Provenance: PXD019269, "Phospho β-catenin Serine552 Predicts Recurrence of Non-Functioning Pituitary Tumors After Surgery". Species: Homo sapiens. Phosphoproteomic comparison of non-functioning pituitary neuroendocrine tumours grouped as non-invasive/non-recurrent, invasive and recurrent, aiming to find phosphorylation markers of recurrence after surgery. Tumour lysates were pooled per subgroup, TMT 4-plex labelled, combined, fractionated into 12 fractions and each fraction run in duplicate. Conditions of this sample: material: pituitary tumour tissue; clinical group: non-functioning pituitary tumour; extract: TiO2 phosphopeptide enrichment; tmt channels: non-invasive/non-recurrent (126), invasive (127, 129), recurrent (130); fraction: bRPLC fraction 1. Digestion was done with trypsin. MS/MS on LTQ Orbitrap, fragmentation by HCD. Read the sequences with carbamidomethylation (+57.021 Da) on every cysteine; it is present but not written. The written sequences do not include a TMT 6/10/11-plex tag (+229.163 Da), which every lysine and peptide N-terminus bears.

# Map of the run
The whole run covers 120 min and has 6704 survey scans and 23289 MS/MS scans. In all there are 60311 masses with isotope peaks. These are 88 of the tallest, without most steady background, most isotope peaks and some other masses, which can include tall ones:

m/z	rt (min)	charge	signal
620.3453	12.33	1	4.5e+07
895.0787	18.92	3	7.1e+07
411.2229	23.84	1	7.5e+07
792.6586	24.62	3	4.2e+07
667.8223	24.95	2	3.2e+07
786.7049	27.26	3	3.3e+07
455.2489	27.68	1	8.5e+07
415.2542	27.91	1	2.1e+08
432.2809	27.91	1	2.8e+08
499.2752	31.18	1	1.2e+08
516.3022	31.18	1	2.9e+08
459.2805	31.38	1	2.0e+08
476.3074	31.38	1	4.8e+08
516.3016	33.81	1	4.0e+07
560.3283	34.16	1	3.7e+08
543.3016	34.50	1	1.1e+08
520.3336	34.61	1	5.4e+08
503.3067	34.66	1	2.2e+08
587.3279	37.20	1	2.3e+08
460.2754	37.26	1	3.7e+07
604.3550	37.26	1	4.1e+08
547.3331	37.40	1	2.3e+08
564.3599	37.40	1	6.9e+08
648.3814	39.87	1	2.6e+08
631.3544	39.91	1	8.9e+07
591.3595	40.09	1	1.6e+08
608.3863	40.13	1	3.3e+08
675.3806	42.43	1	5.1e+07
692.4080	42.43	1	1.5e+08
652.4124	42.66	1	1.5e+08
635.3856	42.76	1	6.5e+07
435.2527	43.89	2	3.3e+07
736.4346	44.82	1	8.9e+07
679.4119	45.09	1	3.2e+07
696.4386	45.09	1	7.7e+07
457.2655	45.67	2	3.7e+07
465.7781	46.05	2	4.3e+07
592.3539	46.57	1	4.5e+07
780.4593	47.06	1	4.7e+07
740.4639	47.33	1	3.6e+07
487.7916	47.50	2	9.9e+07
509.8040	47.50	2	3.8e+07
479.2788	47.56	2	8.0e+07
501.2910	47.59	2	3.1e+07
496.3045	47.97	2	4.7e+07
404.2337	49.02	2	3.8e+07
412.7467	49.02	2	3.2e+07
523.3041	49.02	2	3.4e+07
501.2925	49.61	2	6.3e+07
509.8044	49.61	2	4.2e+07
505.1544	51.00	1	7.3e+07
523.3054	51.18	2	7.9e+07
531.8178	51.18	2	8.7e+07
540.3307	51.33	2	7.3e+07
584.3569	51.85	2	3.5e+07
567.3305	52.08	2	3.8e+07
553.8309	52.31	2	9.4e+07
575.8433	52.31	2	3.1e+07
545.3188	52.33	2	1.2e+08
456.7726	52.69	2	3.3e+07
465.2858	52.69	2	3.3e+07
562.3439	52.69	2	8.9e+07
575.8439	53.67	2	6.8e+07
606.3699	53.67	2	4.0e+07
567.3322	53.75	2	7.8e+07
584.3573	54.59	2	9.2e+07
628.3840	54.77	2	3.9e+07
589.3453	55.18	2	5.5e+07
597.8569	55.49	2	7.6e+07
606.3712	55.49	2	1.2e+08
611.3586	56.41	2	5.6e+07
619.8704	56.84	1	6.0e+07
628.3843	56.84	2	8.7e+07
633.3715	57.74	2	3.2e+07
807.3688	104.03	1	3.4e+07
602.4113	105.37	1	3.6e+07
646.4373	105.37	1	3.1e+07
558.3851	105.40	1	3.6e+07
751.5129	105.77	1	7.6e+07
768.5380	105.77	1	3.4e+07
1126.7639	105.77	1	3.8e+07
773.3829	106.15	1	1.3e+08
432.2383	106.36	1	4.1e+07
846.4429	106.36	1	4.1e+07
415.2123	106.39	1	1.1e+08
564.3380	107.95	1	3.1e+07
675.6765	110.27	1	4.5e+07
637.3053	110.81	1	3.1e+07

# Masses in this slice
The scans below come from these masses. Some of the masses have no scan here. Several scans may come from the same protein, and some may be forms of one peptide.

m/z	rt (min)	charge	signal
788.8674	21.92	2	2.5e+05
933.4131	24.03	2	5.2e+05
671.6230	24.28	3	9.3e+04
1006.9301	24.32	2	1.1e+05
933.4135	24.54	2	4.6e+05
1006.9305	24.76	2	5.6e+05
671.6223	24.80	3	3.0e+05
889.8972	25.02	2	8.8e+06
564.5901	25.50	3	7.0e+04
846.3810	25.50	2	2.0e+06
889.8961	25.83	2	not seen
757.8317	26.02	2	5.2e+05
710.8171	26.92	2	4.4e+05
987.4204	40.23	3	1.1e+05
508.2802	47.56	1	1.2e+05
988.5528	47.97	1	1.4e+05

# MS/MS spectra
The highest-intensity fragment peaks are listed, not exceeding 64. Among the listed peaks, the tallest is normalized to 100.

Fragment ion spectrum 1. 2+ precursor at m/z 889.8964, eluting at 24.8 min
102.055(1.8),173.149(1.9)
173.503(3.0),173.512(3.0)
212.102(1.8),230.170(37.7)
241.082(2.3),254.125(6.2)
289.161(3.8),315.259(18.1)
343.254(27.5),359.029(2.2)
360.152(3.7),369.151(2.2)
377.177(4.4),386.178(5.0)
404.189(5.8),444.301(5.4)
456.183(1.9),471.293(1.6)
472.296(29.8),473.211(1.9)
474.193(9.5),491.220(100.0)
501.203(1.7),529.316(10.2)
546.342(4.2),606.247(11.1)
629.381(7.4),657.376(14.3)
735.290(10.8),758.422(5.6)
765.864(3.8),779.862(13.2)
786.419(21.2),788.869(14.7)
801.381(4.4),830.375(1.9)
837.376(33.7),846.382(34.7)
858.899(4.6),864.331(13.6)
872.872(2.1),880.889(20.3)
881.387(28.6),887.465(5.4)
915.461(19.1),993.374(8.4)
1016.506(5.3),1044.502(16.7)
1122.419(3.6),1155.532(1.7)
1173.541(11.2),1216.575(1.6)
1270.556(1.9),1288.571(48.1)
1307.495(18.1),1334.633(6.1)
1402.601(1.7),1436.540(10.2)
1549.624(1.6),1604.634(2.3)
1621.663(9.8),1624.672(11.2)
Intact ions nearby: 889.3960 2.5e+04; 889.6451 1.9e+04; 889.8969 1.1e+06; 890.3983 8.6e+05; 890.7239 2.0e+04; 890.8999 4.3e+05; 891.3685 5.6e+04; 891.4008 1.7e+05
Proposed peptide: LEGQEEEEDNRDS
Confidence in the match: 99%
Fragment assignments: 102.055 Imm-E | 230.170 cleaved tag | 315.259 a1+ | 343.254 b1+ | 360.152 y3-NH3+ | 377.177 y3+ | 386.178 int(DNR) | 444.301 a2+ | 472.296 b2+ | 473.211 y4-H2O+ | 474.193 y4-NH3+ | 491.220 y4+ | 501.203 int(DNRD) | 529.316 b3+ | 606.247 y5+ | 629.381 a4+ | 657.376 b4+ | 735.290 y6+ | 758.422 a5+ | 779.862 b11++ | 786.419 b5+ | 837.376 b12++ | 864.331 y7+ | 880.889 p-H2O++ | 881.387 p-NH3++ | 887.465 a6+ | 915.461 b6+ | 993.374 y8+ | 1016.506 a7+ | 1044.502 b7+ | 1122.419 y9+ | 1155.532 b8-H2O+ | 1173.541 b8+ | 1270.556 b9-H2O+ | 1288.571 b9+ | 1307.495 y11+ | 1436.540 y12+

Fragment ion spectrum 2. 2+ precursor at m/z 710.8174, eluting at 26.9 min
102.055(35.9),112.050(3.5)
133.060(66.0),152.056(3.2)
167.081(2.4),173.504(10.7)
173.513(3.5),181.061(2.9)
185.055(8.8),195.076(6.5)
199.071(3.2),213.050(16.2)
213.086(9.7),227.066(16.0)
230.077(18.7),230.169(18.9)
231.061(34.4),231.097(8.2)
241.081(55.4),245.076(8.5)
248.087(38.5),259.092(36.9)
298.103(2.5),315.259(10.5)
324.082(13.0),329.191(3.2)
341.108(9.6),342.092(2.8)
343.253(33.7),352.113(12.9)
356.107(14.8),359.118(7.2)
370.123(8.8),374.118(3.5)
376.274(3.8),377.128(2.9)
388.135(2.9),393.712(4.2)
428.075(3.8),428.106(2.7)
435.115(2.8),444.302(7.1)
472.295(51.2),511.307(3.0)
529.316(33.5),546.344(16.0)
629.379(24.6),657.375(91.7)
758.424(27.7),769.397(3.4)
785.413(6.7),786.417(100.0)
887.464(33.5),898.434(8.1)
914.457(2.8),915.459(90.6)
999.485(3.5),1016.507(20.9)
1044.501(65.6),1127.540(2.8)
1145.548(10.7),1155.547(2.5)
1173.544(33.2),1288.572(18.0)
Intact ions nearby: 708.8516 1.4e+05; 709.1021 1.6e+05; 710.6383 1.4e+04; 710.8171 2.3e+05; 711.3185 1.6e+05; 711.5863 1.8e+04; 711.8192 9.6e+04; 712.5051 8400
Compared with scan 1, this peptide measures about 358.16 Da lighter. The peaks in common include scan 1's b2+, b3+, b4+, b5+, b6+, b7+, b8+ and b9+. Moved by the same mass: that scan's y4+ to 133.060 (y1+ here), y5+ to 248.087 (y2+ here), y6+ to 377.128 (y3+ here).
Proposed peptide: LEGQEEEEDN
Confidence in the match: 99%
Fragment assignments: 102.055 Imm-E | 133.060 y1+ | 227.066 int(ED-H2O) | 230.077 y2-H2O+ | 230.169 cleaved tag | 231.061 y2-NH3+ | 231.097 int(EE-CO) | 241.081 int(EE-H2O) | 245.076 int(ED) | 248.087 y2+ | 259.092 int(EE) | 315.259 a1+ | 343.253 b1+ | 356.107 int(EED-H2O) | 359.118 y3-H2O+ | 370.123 int(EEE-H2O) | 374.118 int(EED) | 377.128 y3+ | 388.135 int(EEE) | 444.302 a2+ | 472.295 b2+ | 511.307 b3-H2O+ | 529.316 b3+ | 629.379 a4+ | 657.375 b4+ | 758.424 a5+ | 769.397 b5-NH3+ | 786.417 b5+ | 887.464 a6+ | 898.434 b6-NH3+ | 915.459 b6+ | 1016.507 a7+ | 1044.501 b7+ | 1145.548 a8+ | 1173.544 b8+ | 1288.572 b9+

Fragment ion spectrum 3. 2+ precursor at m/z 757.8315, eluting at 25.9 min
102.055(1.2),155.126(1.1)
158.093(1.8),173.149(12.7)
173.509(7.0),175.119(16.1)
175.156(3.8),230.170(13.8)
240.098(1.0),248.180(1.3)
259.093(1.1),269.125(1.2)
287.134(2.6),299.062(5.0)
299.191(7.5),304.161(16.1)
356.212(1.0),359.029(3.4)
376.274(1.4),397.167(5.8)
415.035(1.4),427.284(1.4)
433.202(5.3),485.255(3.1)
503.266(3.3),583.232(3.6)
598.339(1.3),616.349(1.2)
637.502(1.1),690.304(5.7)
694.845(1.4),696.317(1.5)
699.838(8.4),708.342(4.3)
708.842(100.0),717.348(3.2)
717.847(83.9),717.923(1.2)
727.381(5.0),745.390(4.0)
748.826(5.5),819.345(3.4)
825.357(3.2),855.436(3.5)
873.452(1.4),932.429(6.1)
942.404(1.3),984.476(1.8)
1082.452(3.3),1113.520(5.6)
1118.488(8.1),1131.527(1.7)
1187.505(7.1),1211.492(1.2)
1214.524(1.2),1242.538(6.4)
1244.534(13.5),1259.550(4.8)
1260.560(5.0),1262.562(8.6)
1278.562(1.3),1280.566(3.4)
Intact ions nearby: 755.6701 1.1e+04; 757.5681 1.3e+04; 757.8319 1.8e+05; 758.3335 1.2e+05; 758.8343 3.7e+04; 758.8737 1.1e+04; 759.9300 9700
Proposed peptide: S[+79.9663]GELEQEEER
Confidence in the match: 99%
Fragment assignments: 102.055 Imm-E | 158.093 y1-NH3+ | 175.119 y1+ | 230.170 cleaved tag | 259.093 int(EE) | 287.134 y2-NH3+ | 304.161 y2+ | 356.212 b2-H3PO4+ | 397.167 b1+ | 433.202 y3+ | 485.255 b3-H3PO4+ | 583.232 b3+ | 598.339 b4-H3PO4+ | 690.304 y5+ | 696.317 b4+ | 708.842 p-H3PO4++ | 727.381 b5-H3PO4+ | 748.826 p-H2O++ | 819.345 y6+ | 825.357 b5+ | 855.436 b6-H3PO4+ | 932.429 y7+ | 984.476 b7-H3PO4+ | 1082.452 b7+ | 1113.520 b8-H3PO4+ | 1118.488 y9+ | 1211.492 b8+

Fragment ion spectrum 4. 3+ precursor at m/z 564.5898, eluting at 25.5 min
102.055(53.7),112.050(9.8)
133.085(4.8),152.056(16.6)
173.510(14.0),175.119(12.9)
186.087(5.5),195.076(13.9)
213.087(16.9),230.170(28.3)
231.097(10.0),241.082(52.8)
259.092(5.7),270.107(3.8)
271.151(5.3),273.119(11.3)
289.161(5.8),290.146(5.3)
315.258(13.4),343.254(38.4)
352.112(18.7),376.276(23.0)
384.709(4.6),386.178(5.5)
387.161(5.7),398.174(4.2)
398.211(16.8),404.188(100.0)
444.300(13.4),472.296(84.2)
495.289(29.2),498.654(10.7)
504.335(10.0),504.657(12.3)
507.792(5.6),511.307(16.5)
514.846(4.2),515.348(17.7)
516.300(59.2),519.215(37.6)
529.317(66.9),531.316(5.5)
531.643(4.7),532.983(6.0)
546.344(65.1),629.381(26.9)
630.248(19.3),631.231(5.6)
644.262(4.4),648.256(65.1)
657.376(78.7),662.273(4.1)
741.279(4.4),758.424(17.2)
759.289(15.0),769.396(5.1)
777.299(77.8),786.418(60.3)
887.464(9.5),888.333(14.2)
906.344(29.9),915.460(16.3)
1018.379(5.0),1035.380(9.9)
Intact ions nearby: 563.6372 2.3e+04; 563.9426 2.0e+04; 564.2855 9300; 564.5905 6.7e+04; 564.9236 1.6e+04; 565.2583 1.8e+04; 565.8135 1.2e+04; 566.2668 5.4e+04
Relative to scan 1, the neutral mass is about 87.03 Da lighter. The peaks in common include that scan's b1+, b2+, b3+, b4+, b5+ and b6+. Shifted by that mass: scan 1's y3+ to 290.146 (y2+ here), y4+ to 404.188 (y3+ here), y5+ to 519.215 (y4+ here), y6+ to 648.256 (y5+ here), y7+ to 777.299 (y6+ here).
Proposed peptide: LEGQEEEEDNRD
Confidence in the match: 99%
Fragment assignments: 102.055 Imm-E | 186.087 int(GQ) | 230.170 cleaved tag | 231.097 int(EE-CO) | 241.082 int(EE-H2O) | 259.092 int(EE) | 271.151 int(NR) | 273.119 y2-NH3+ | 290.146 y2+ | 315.258 a1+ | 343.254 b1+ | 386.178 y3-H2O+ | 387.161 y3-NH3+ | 404.188 y3+ | 444.300 a2+ | 472.296 b2+ | 511.307 b3-H2O+ | 519.215 y4+ | 529.317 b3+ | 629.381 a4+ | 630.248 y5-H2O+ | 631.231 y5-NH3+ | 648.256 y5+ | 657.376 b4+ | 758.424 a5+ | 759.289 y6-H2O+ | 769.396 b5-NH3+ | 777.299 y6+ | 786.418 b5+ | 887.464 a6+ | 888.333 y7-H2O+ | 906.344 y7+ | 915.460 b6+ | 1035.380 y8+

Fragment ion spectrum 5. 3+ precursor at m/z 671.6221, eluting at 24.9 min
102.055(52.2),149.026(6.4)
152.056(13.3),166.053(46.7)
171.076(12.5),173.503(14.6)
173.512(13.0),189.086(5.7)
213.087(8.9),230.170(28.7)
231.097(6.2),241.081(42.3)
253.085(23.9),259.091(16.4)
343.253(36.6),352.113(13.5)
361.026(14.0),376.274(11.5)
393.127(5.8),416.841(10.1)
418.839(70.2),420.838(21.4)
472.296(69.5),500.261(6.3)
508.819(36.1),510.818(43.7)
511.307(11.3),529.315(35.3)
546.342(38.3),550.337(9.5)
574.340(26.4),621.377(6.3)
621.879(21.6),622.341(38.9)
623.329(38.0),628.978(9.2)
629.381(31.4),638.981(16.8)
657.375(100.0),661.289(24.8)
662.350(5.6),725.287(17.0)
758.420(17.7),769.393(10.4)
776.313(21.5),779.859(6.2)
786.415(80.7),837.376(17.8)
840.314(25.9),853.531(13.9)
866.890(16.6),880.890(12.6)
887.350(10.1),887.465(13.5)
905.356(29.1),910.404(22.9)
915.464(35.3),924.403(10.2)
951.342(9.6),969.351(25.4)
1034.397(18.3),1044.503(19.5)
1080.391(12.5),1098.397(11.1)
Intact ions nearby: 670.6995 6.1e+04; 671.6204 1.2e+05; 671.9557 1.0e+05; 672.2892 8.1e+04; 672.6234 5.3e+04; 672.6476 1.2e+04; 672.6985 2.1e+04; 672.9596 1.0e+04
Against scan 1, the neutral mass is about 234.07 Da heavier. The peaks in common include that scan's b2+, b3+, b4+, b5+, b6+, b7+, b11++ and b12++. Shifted by that mass: that scan's y4+ to 725.287 (y6+ here), y5+ to 840.314 (y7+ here), y6+ to 969.351 (y8+ here), y7+ to 1098.397 (y9+ here).
Proposed peptide: LEGQEEEEDNRDSSM[+15.9949]
Confidence in the match: 99%
Fragment assignments: 102.055 Imm-E | 166.053 y1+ | 189.086 y2-CH4SO+ | 230.170 cleaved tag | 231.097 int(EE-CO) | 241.081 int(EE-H2O) | 253.085 y2+ | 259.091 int(EE) | 343.253 b1+ | 472.296 b2+ | 511.307 b3-H2O+ | 529.315 b3+ | 629.381 a4+ | 657.375 b4+ | 661.289 y6-CH4SO+ | 725.287 y6+ | 758.420 a5+ | 769.393 b5-NH3+ | 776.313 y7-CH4SO+ | 779.859 b11++ | 786.415 b5+ | 837.376 b12++ | 840.314 y7+ | 880.890 b13++ | 887.465 a6+ | 905.356 y8-CH4SO+ | 915.464 b6+ | 924.403 b14++ | 951.342 y8-H2O+ | 969.351 y8+ | 1034.397 y9-CH4SO+ | 1044.503 b7+ | 1080.391 y9-H2O+ | 1098.397 y9+

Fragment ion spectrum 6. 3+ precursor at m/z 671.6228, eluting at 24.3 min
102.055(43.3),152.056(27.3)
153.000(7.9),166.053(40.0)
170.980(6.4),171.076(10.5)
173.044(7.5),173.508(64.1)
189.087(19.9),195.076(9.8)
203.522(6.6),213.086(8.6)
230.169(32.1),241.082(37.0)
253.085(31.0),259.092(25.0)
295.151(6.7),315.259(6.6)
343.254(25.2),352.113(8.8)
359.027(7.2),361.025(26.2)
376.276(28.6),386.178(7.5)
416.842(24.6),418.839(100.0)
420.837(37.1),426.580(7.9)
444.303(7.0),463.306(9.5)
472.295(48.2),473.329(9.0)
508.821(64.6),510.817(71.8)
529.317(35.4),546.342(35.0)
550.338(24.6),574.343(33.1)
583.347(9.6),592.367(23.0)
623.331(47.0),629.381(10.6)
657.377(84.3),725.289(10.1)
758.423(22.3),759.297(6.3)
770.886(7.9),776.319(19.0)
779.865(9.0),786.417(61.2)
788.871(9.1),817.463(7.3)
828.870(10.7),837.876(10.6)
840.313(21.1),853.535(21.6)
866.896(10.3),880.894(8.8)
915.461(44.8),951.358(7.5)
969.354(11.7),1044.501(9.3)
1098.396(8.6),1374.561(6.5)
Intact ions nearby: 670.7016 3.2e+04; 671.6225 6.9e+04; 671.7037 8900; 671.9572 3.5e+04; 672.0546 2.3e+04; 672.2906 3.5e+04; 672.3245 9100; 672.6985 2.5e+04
The same precursor as scan 5. Shared peaks include scan 5's b11++, b13++, y1+, y2+, y6+, y7+, y8+ and y9+.
Proposed peptide: LEGQEEEEDNRDSSM[+15.9949]
Confidence in the match: 99%
Fragment assignments: 102.055 Imm-E | 166.053 y1+ | 189.087 y2-CH4SO+ | 230.169 cleaved tag | 253.085 y2+ | 315.259 a1+ | 343.254 b1+ | 386.178 int(DNR) | 444.303 a2+ | 472.295 b2+ | 529.317 b3+ | 629.381 a4+ | 657.377 b4+ | 725.289 y6+ | 758.423 a5+ | 776.319 y7-CH4SO+ | 779.865 b11++ | 786.417 b5+ | 828.870 b12-NH3++ | 840.313 y7+ | 880.894 b13++ | 915.461 b6+ | 969.354 y8+ | 1044.501 b7+ | 1098.396 y9+

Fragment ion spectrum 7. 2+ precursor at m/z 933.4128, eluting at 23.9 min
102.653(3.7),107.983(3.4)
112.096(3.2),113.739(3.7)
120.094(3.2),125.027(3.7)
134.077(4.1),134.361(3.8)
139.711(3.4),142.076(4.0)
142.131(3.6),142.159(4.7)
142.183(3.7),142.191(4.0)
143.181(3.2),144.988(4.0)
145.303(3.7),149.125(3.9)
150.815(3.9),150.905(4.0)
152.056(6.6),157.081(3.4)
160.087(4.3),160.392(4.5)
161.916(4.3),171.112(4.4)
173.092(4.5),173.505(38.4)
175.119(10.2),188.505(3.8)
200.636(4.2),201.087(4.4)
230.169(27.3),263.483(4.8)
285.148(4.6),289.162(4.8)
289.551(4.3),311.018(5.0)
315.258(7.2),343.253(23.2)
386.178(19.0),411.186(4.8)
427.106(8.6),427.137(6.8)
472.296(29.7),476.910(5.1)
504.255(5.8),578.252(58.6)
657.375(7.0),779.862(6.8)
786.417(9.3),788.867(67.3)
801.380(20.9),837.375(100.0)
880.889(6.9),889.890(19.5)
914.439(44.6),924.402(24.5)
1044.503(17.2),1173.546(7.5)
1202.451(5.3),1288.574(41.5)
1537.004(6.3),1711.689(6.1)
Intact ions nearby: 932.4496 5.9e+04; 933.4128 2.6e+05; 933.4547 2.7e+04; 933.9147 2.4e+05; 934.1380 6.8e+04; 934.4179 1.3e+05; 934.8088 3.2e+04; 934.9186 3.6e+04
Relative to scan 1, this peptide measures about 87.03 Da heavier. The peaks in common include scan 1's b2+, b4+, b5+, b7+, b8+, b9+, b11++ and b12++. Shifted by that mass: that scan's y4+ to 578.252 (y5+ here).
Proposed peptide: LEGQEEEEDNRDSS
Confidence in the match: 99%
Fragment assignments: 230.169 cleaved tag | 315.258 a1+ | 343.253 b1+ | 386.178 int(DNR) | 472.296 b2+ | 578.252 y5+ | 657.375 b4+ | 779.862 b11++ | 786.417 b5+ | 837.375 b12++ | 880.889 b13++ | 924.402 p-H2O++ | 1044.503 b7+ | 1173.546 b8+ | 1288.574 b9+

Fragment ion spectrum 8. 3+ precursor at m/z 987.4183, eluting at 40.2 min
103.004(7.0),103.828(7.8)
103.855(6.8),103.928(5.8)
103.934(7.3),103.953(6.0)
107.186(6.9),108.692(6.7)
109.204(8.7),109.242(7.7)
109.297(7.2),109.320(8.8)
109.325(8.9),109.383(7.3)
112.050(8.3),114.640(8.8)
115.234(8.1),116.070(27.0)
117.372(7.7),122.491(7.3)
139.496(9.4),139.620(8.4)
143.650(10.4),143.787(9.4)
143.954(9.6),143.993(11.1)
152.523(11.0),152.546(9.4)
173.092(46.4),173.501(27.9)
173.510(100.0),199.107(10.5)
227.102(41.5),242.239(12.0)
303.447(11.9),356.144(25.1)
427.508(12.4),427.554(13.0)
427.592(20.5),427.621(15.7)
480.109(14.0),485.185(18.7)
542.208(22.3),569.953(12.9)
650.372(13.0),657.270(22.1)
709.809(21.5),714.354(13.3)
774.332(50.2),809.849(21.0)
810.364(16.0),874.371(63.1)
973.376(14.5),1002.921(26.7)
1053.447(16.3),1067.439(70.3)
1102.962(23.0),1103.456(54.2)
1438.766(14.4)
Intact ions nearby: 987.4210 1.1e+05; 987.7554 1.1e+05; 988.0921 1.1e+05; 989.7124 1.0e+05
Proposed peptide: REEEEEEEEEAEAGEEAVPEEEGP
Confidence in the match: 90%
Fragment assignments: 116.070 y1+ | 173.092 y2+ | 356.144 int(PEE) | 485.185 int(PEEE) | 542.208 y5-H2O+ | 657.270 y6+ | 709.809 b9++ | 774.332 b10++ | 809.849 b11++ | 874.371 b12++ | 1002.921 b15++ | 1067.439 b16++ | 1102.962 b17++ | 1103.456 b17++ isotope

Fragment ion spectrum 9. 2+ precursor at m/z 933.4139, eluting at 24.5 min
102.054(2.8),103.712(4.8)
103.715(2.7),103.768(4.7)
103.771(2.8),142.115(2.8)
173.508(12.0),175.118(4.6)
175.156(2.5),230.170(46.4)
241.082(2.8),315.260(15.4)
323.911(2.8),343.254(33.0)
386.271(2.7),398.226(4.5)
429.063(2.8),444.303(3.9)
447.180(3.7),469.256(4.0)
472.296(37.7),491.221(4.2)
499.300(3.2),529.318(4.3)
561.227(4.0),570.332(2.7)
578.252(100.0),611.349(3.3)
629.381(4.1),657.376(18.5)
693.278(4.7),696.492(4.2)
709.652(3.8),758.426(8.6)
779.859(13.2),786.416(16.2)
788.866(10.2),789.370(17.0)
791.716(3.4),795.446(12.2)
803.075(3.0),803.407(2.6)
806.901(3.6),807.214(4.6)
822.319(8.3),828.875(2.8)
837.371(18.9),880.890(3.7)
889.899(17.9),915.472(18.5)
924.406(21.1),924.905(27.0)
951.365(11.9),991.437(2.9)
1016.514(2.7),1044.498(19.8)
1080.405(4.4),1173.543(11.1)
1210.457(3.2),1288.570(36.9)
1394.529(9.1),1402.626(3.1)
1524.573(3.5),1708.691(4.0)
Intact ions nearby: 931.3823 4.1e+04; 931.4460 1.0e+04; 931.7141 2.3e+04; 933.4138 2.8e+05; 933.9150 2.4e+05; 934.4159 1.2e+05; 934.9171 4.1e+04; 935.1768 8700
The same precursor as scan 7. The peaks in common include scan 7's b5+, b7+, b8+, b9+, b11++, b12++, b13++ and y5+.
Proposed peptide: LEGQEEEEDNRDSS
Confidence in the match: 99%
Fragment assignments: 102.054 Imm-E | 230.170 cleaved tag | 315.260 a1+ | 343.254 b1+ | 444.303 a2+ | 447.180 y4-NH3+ | 472.296 b2+ | 529.318 b3+ | 561.227 y5-NH3+ | 578.252 y5+ | 629.381 a4+ | 657.376 b4+ | 693.278 y6+ | 758.426 a5+ | 779.859 b11++ | 786.416 b5+ | 822.319 y7+ | 837.371 b12++ | 880.890 b13++ | 924.406 p-H2O++ | 924.905 p-NH3++ | 951.365 y8+ | 1016.514 a7+ | 1044.498 b7+ | 1080.405 y9+ | 1173.543 b8+ | 1288.570 b9+ | 1394.529 y12+ | 1402.626 b10+

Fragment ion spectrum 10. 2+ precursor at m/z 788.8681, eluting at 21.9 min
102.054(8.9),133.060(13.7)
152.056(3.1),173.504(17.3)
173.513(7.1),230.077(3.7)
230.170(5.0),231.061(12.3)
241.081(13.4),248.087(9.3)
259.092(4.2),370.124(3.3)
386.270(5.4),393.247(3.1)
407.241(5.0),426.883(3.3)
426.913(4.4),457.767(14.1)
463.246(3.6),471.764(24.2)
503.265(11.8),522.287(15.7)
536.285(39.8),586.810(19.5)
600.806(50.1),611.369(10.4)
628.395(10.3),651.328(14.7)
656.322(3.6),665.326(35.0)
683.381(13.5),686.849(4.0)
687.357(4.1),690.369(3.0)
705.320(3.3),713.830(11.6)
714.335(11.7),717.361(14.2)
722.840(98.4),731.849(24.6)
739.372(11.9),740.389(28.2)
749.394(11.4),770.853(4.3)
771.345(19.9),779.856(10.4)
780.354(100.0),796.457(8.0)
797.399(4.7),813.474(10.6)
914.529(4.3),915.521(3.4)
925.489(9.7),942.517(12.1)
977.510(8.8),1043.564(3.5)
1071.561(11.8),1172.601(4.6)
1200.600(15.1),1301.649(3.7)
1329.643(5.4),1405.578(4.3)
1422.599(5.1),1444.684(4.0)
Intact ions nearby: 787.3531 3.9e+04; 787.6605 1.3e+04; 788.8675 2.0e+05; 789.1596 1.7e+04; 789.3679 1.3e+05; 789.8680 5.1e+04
Relative to scan 2, this peptide measures about 156.10 Da heavier. Shared peaks include that scan's y1+ and y2+. Shifted by that mass: scan 2's b2+ to 628.395 (b3+ here), b4+ to 813.474 (b5+ here), b5+ to 942.517 (b6+ here), b6+ to 1071.561 (b7+ here), b7+ to 1200.600 (b8+ here).
Proposed peptide: RLEGQEEEEDN
Confidence in the match: 99%
Fragment assignments: 102.054 Imm-E | 133.060 y1+ | 230.077 y2-H2O+ | 230.170 cleaved tag | 231.061 y2-NH3+ | 241.081 int(EE-H2O) | 248.087 y2+ | 259.092 int(EE) | 386.270 b1+ | 407.241 b5++ | 463.246 b6-NH3++ | 471.764 b6++ | 536.285 b7++ | 600.806 b8++ | 611.369 b3-NH3+ | 628.395 b3+ | 656.322 b9-H2O++ | 665.326 b9++ | 713.830 b10-H2O++ | 714.335 b10-H2O++ isotope | 722.840 b10++ | 779.856 p-H2O++ | 780.354 p-NH3++ | 796.457 b5-NH3+ | 813.474 b5+ | 914.529 a6+ | 925.489 b6-NH3+ | 942.517 b6+ | 1043.564 a7+ | 1071.561 b7+ | 1172.601 a8+ | 1200.600 b8+ | 1301.649 a9+ | 1329.643 b9+

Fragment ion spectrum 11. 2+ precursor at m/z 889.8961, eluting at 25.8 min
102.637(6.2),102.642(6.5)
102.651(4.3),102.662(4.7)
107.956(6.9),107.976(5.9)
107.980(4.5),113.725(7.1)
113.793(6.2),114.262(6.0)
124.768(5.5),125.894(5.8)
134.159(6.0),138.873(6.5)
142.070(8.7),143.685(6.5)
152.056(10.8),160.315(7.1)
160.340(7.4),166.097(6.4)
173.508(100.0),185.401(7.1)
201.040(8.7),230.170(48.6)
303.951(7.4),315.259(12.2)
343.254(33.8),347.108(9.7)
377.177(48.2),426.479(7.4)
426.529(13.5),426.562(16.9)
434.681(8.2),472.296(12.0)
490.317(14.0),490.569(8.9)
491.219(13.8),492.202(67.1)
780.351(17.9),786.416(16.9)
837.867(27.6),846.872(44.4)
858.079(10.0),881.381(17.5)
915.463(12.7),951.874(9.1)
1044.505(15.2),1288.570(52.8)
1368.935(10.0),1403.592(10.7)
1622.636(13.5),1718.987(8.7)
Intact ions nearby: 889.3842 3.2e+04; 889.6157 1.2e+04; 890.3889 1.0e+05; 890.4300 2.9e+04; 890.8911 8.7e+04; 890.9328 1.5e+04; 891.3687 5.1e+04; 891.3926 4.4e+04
The same precursor as scan 1. Recurring here: that scan's b1+, b2+, b5+, b6+, b7+, b9+, y3+ and y4+.
Proposed peptide: LEGQEEEEDNRDS
Confidence in the match: 99%
Fragment assignments: 230.170 cleaved tag | 315.259 a1+ | 343.254 b1+ | 377.177 y3+ | 472.296 b2+ | 491.219 y4+ | 786.416 b5+ | 881.381 p-NH3++ | 915.463 b6+ | 1044.505 b7+ | 1288.570 b9+

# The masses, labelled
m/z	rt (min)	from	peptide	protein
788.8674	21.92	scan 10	RLEGQEEEEDN	CHGA
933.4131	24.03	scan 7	LEGQEEEEDNRDSS	CHGA
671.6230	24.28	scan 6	LEGQEEEEDNRDSSM[+15.9949]	CHGA
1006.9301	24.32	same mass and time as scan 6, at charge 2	LEGQEEEEDNRDSSM[+15.9949]	CHGA
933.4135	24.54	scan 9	LEGQEEEEDNRDSS	CHGA
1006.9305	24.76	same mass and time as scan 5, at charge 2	LEGQEEEEDNRDSSM[+15.9949]	CHGA
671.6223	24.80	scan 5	LEGQEEEEDNRDSSM[+15.9949]	CHGA
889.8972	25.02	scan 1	LEGQEEEEDNRDS	CHGA
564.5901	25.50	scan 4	LEGQEEEEDNRD	CHGA
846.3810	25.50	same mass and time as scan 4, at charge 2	LEGQEEEEDNRD	CHGA
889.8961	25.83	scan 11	LEGQEEEEDNRDS	CHGA
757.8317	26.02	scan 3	S[+79.9663]GELEQEEER	CHGA
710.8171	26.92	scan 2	LEGQEEEEDN	CHGA
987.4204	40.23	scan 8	REEEEEEEEEAEAGEEAVPEEEGP	CHGA
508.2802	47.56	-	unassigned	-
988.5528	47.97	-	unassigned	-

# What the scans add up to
- Scans 1, 2, 3, 4, 5, 6, 7, 8, 9, 10 and 11: 8 peptides of Chromogranin-A (CHGA, P10645). These scans cover residues 227-250, 322-331 and 357-372 of its 457 residues.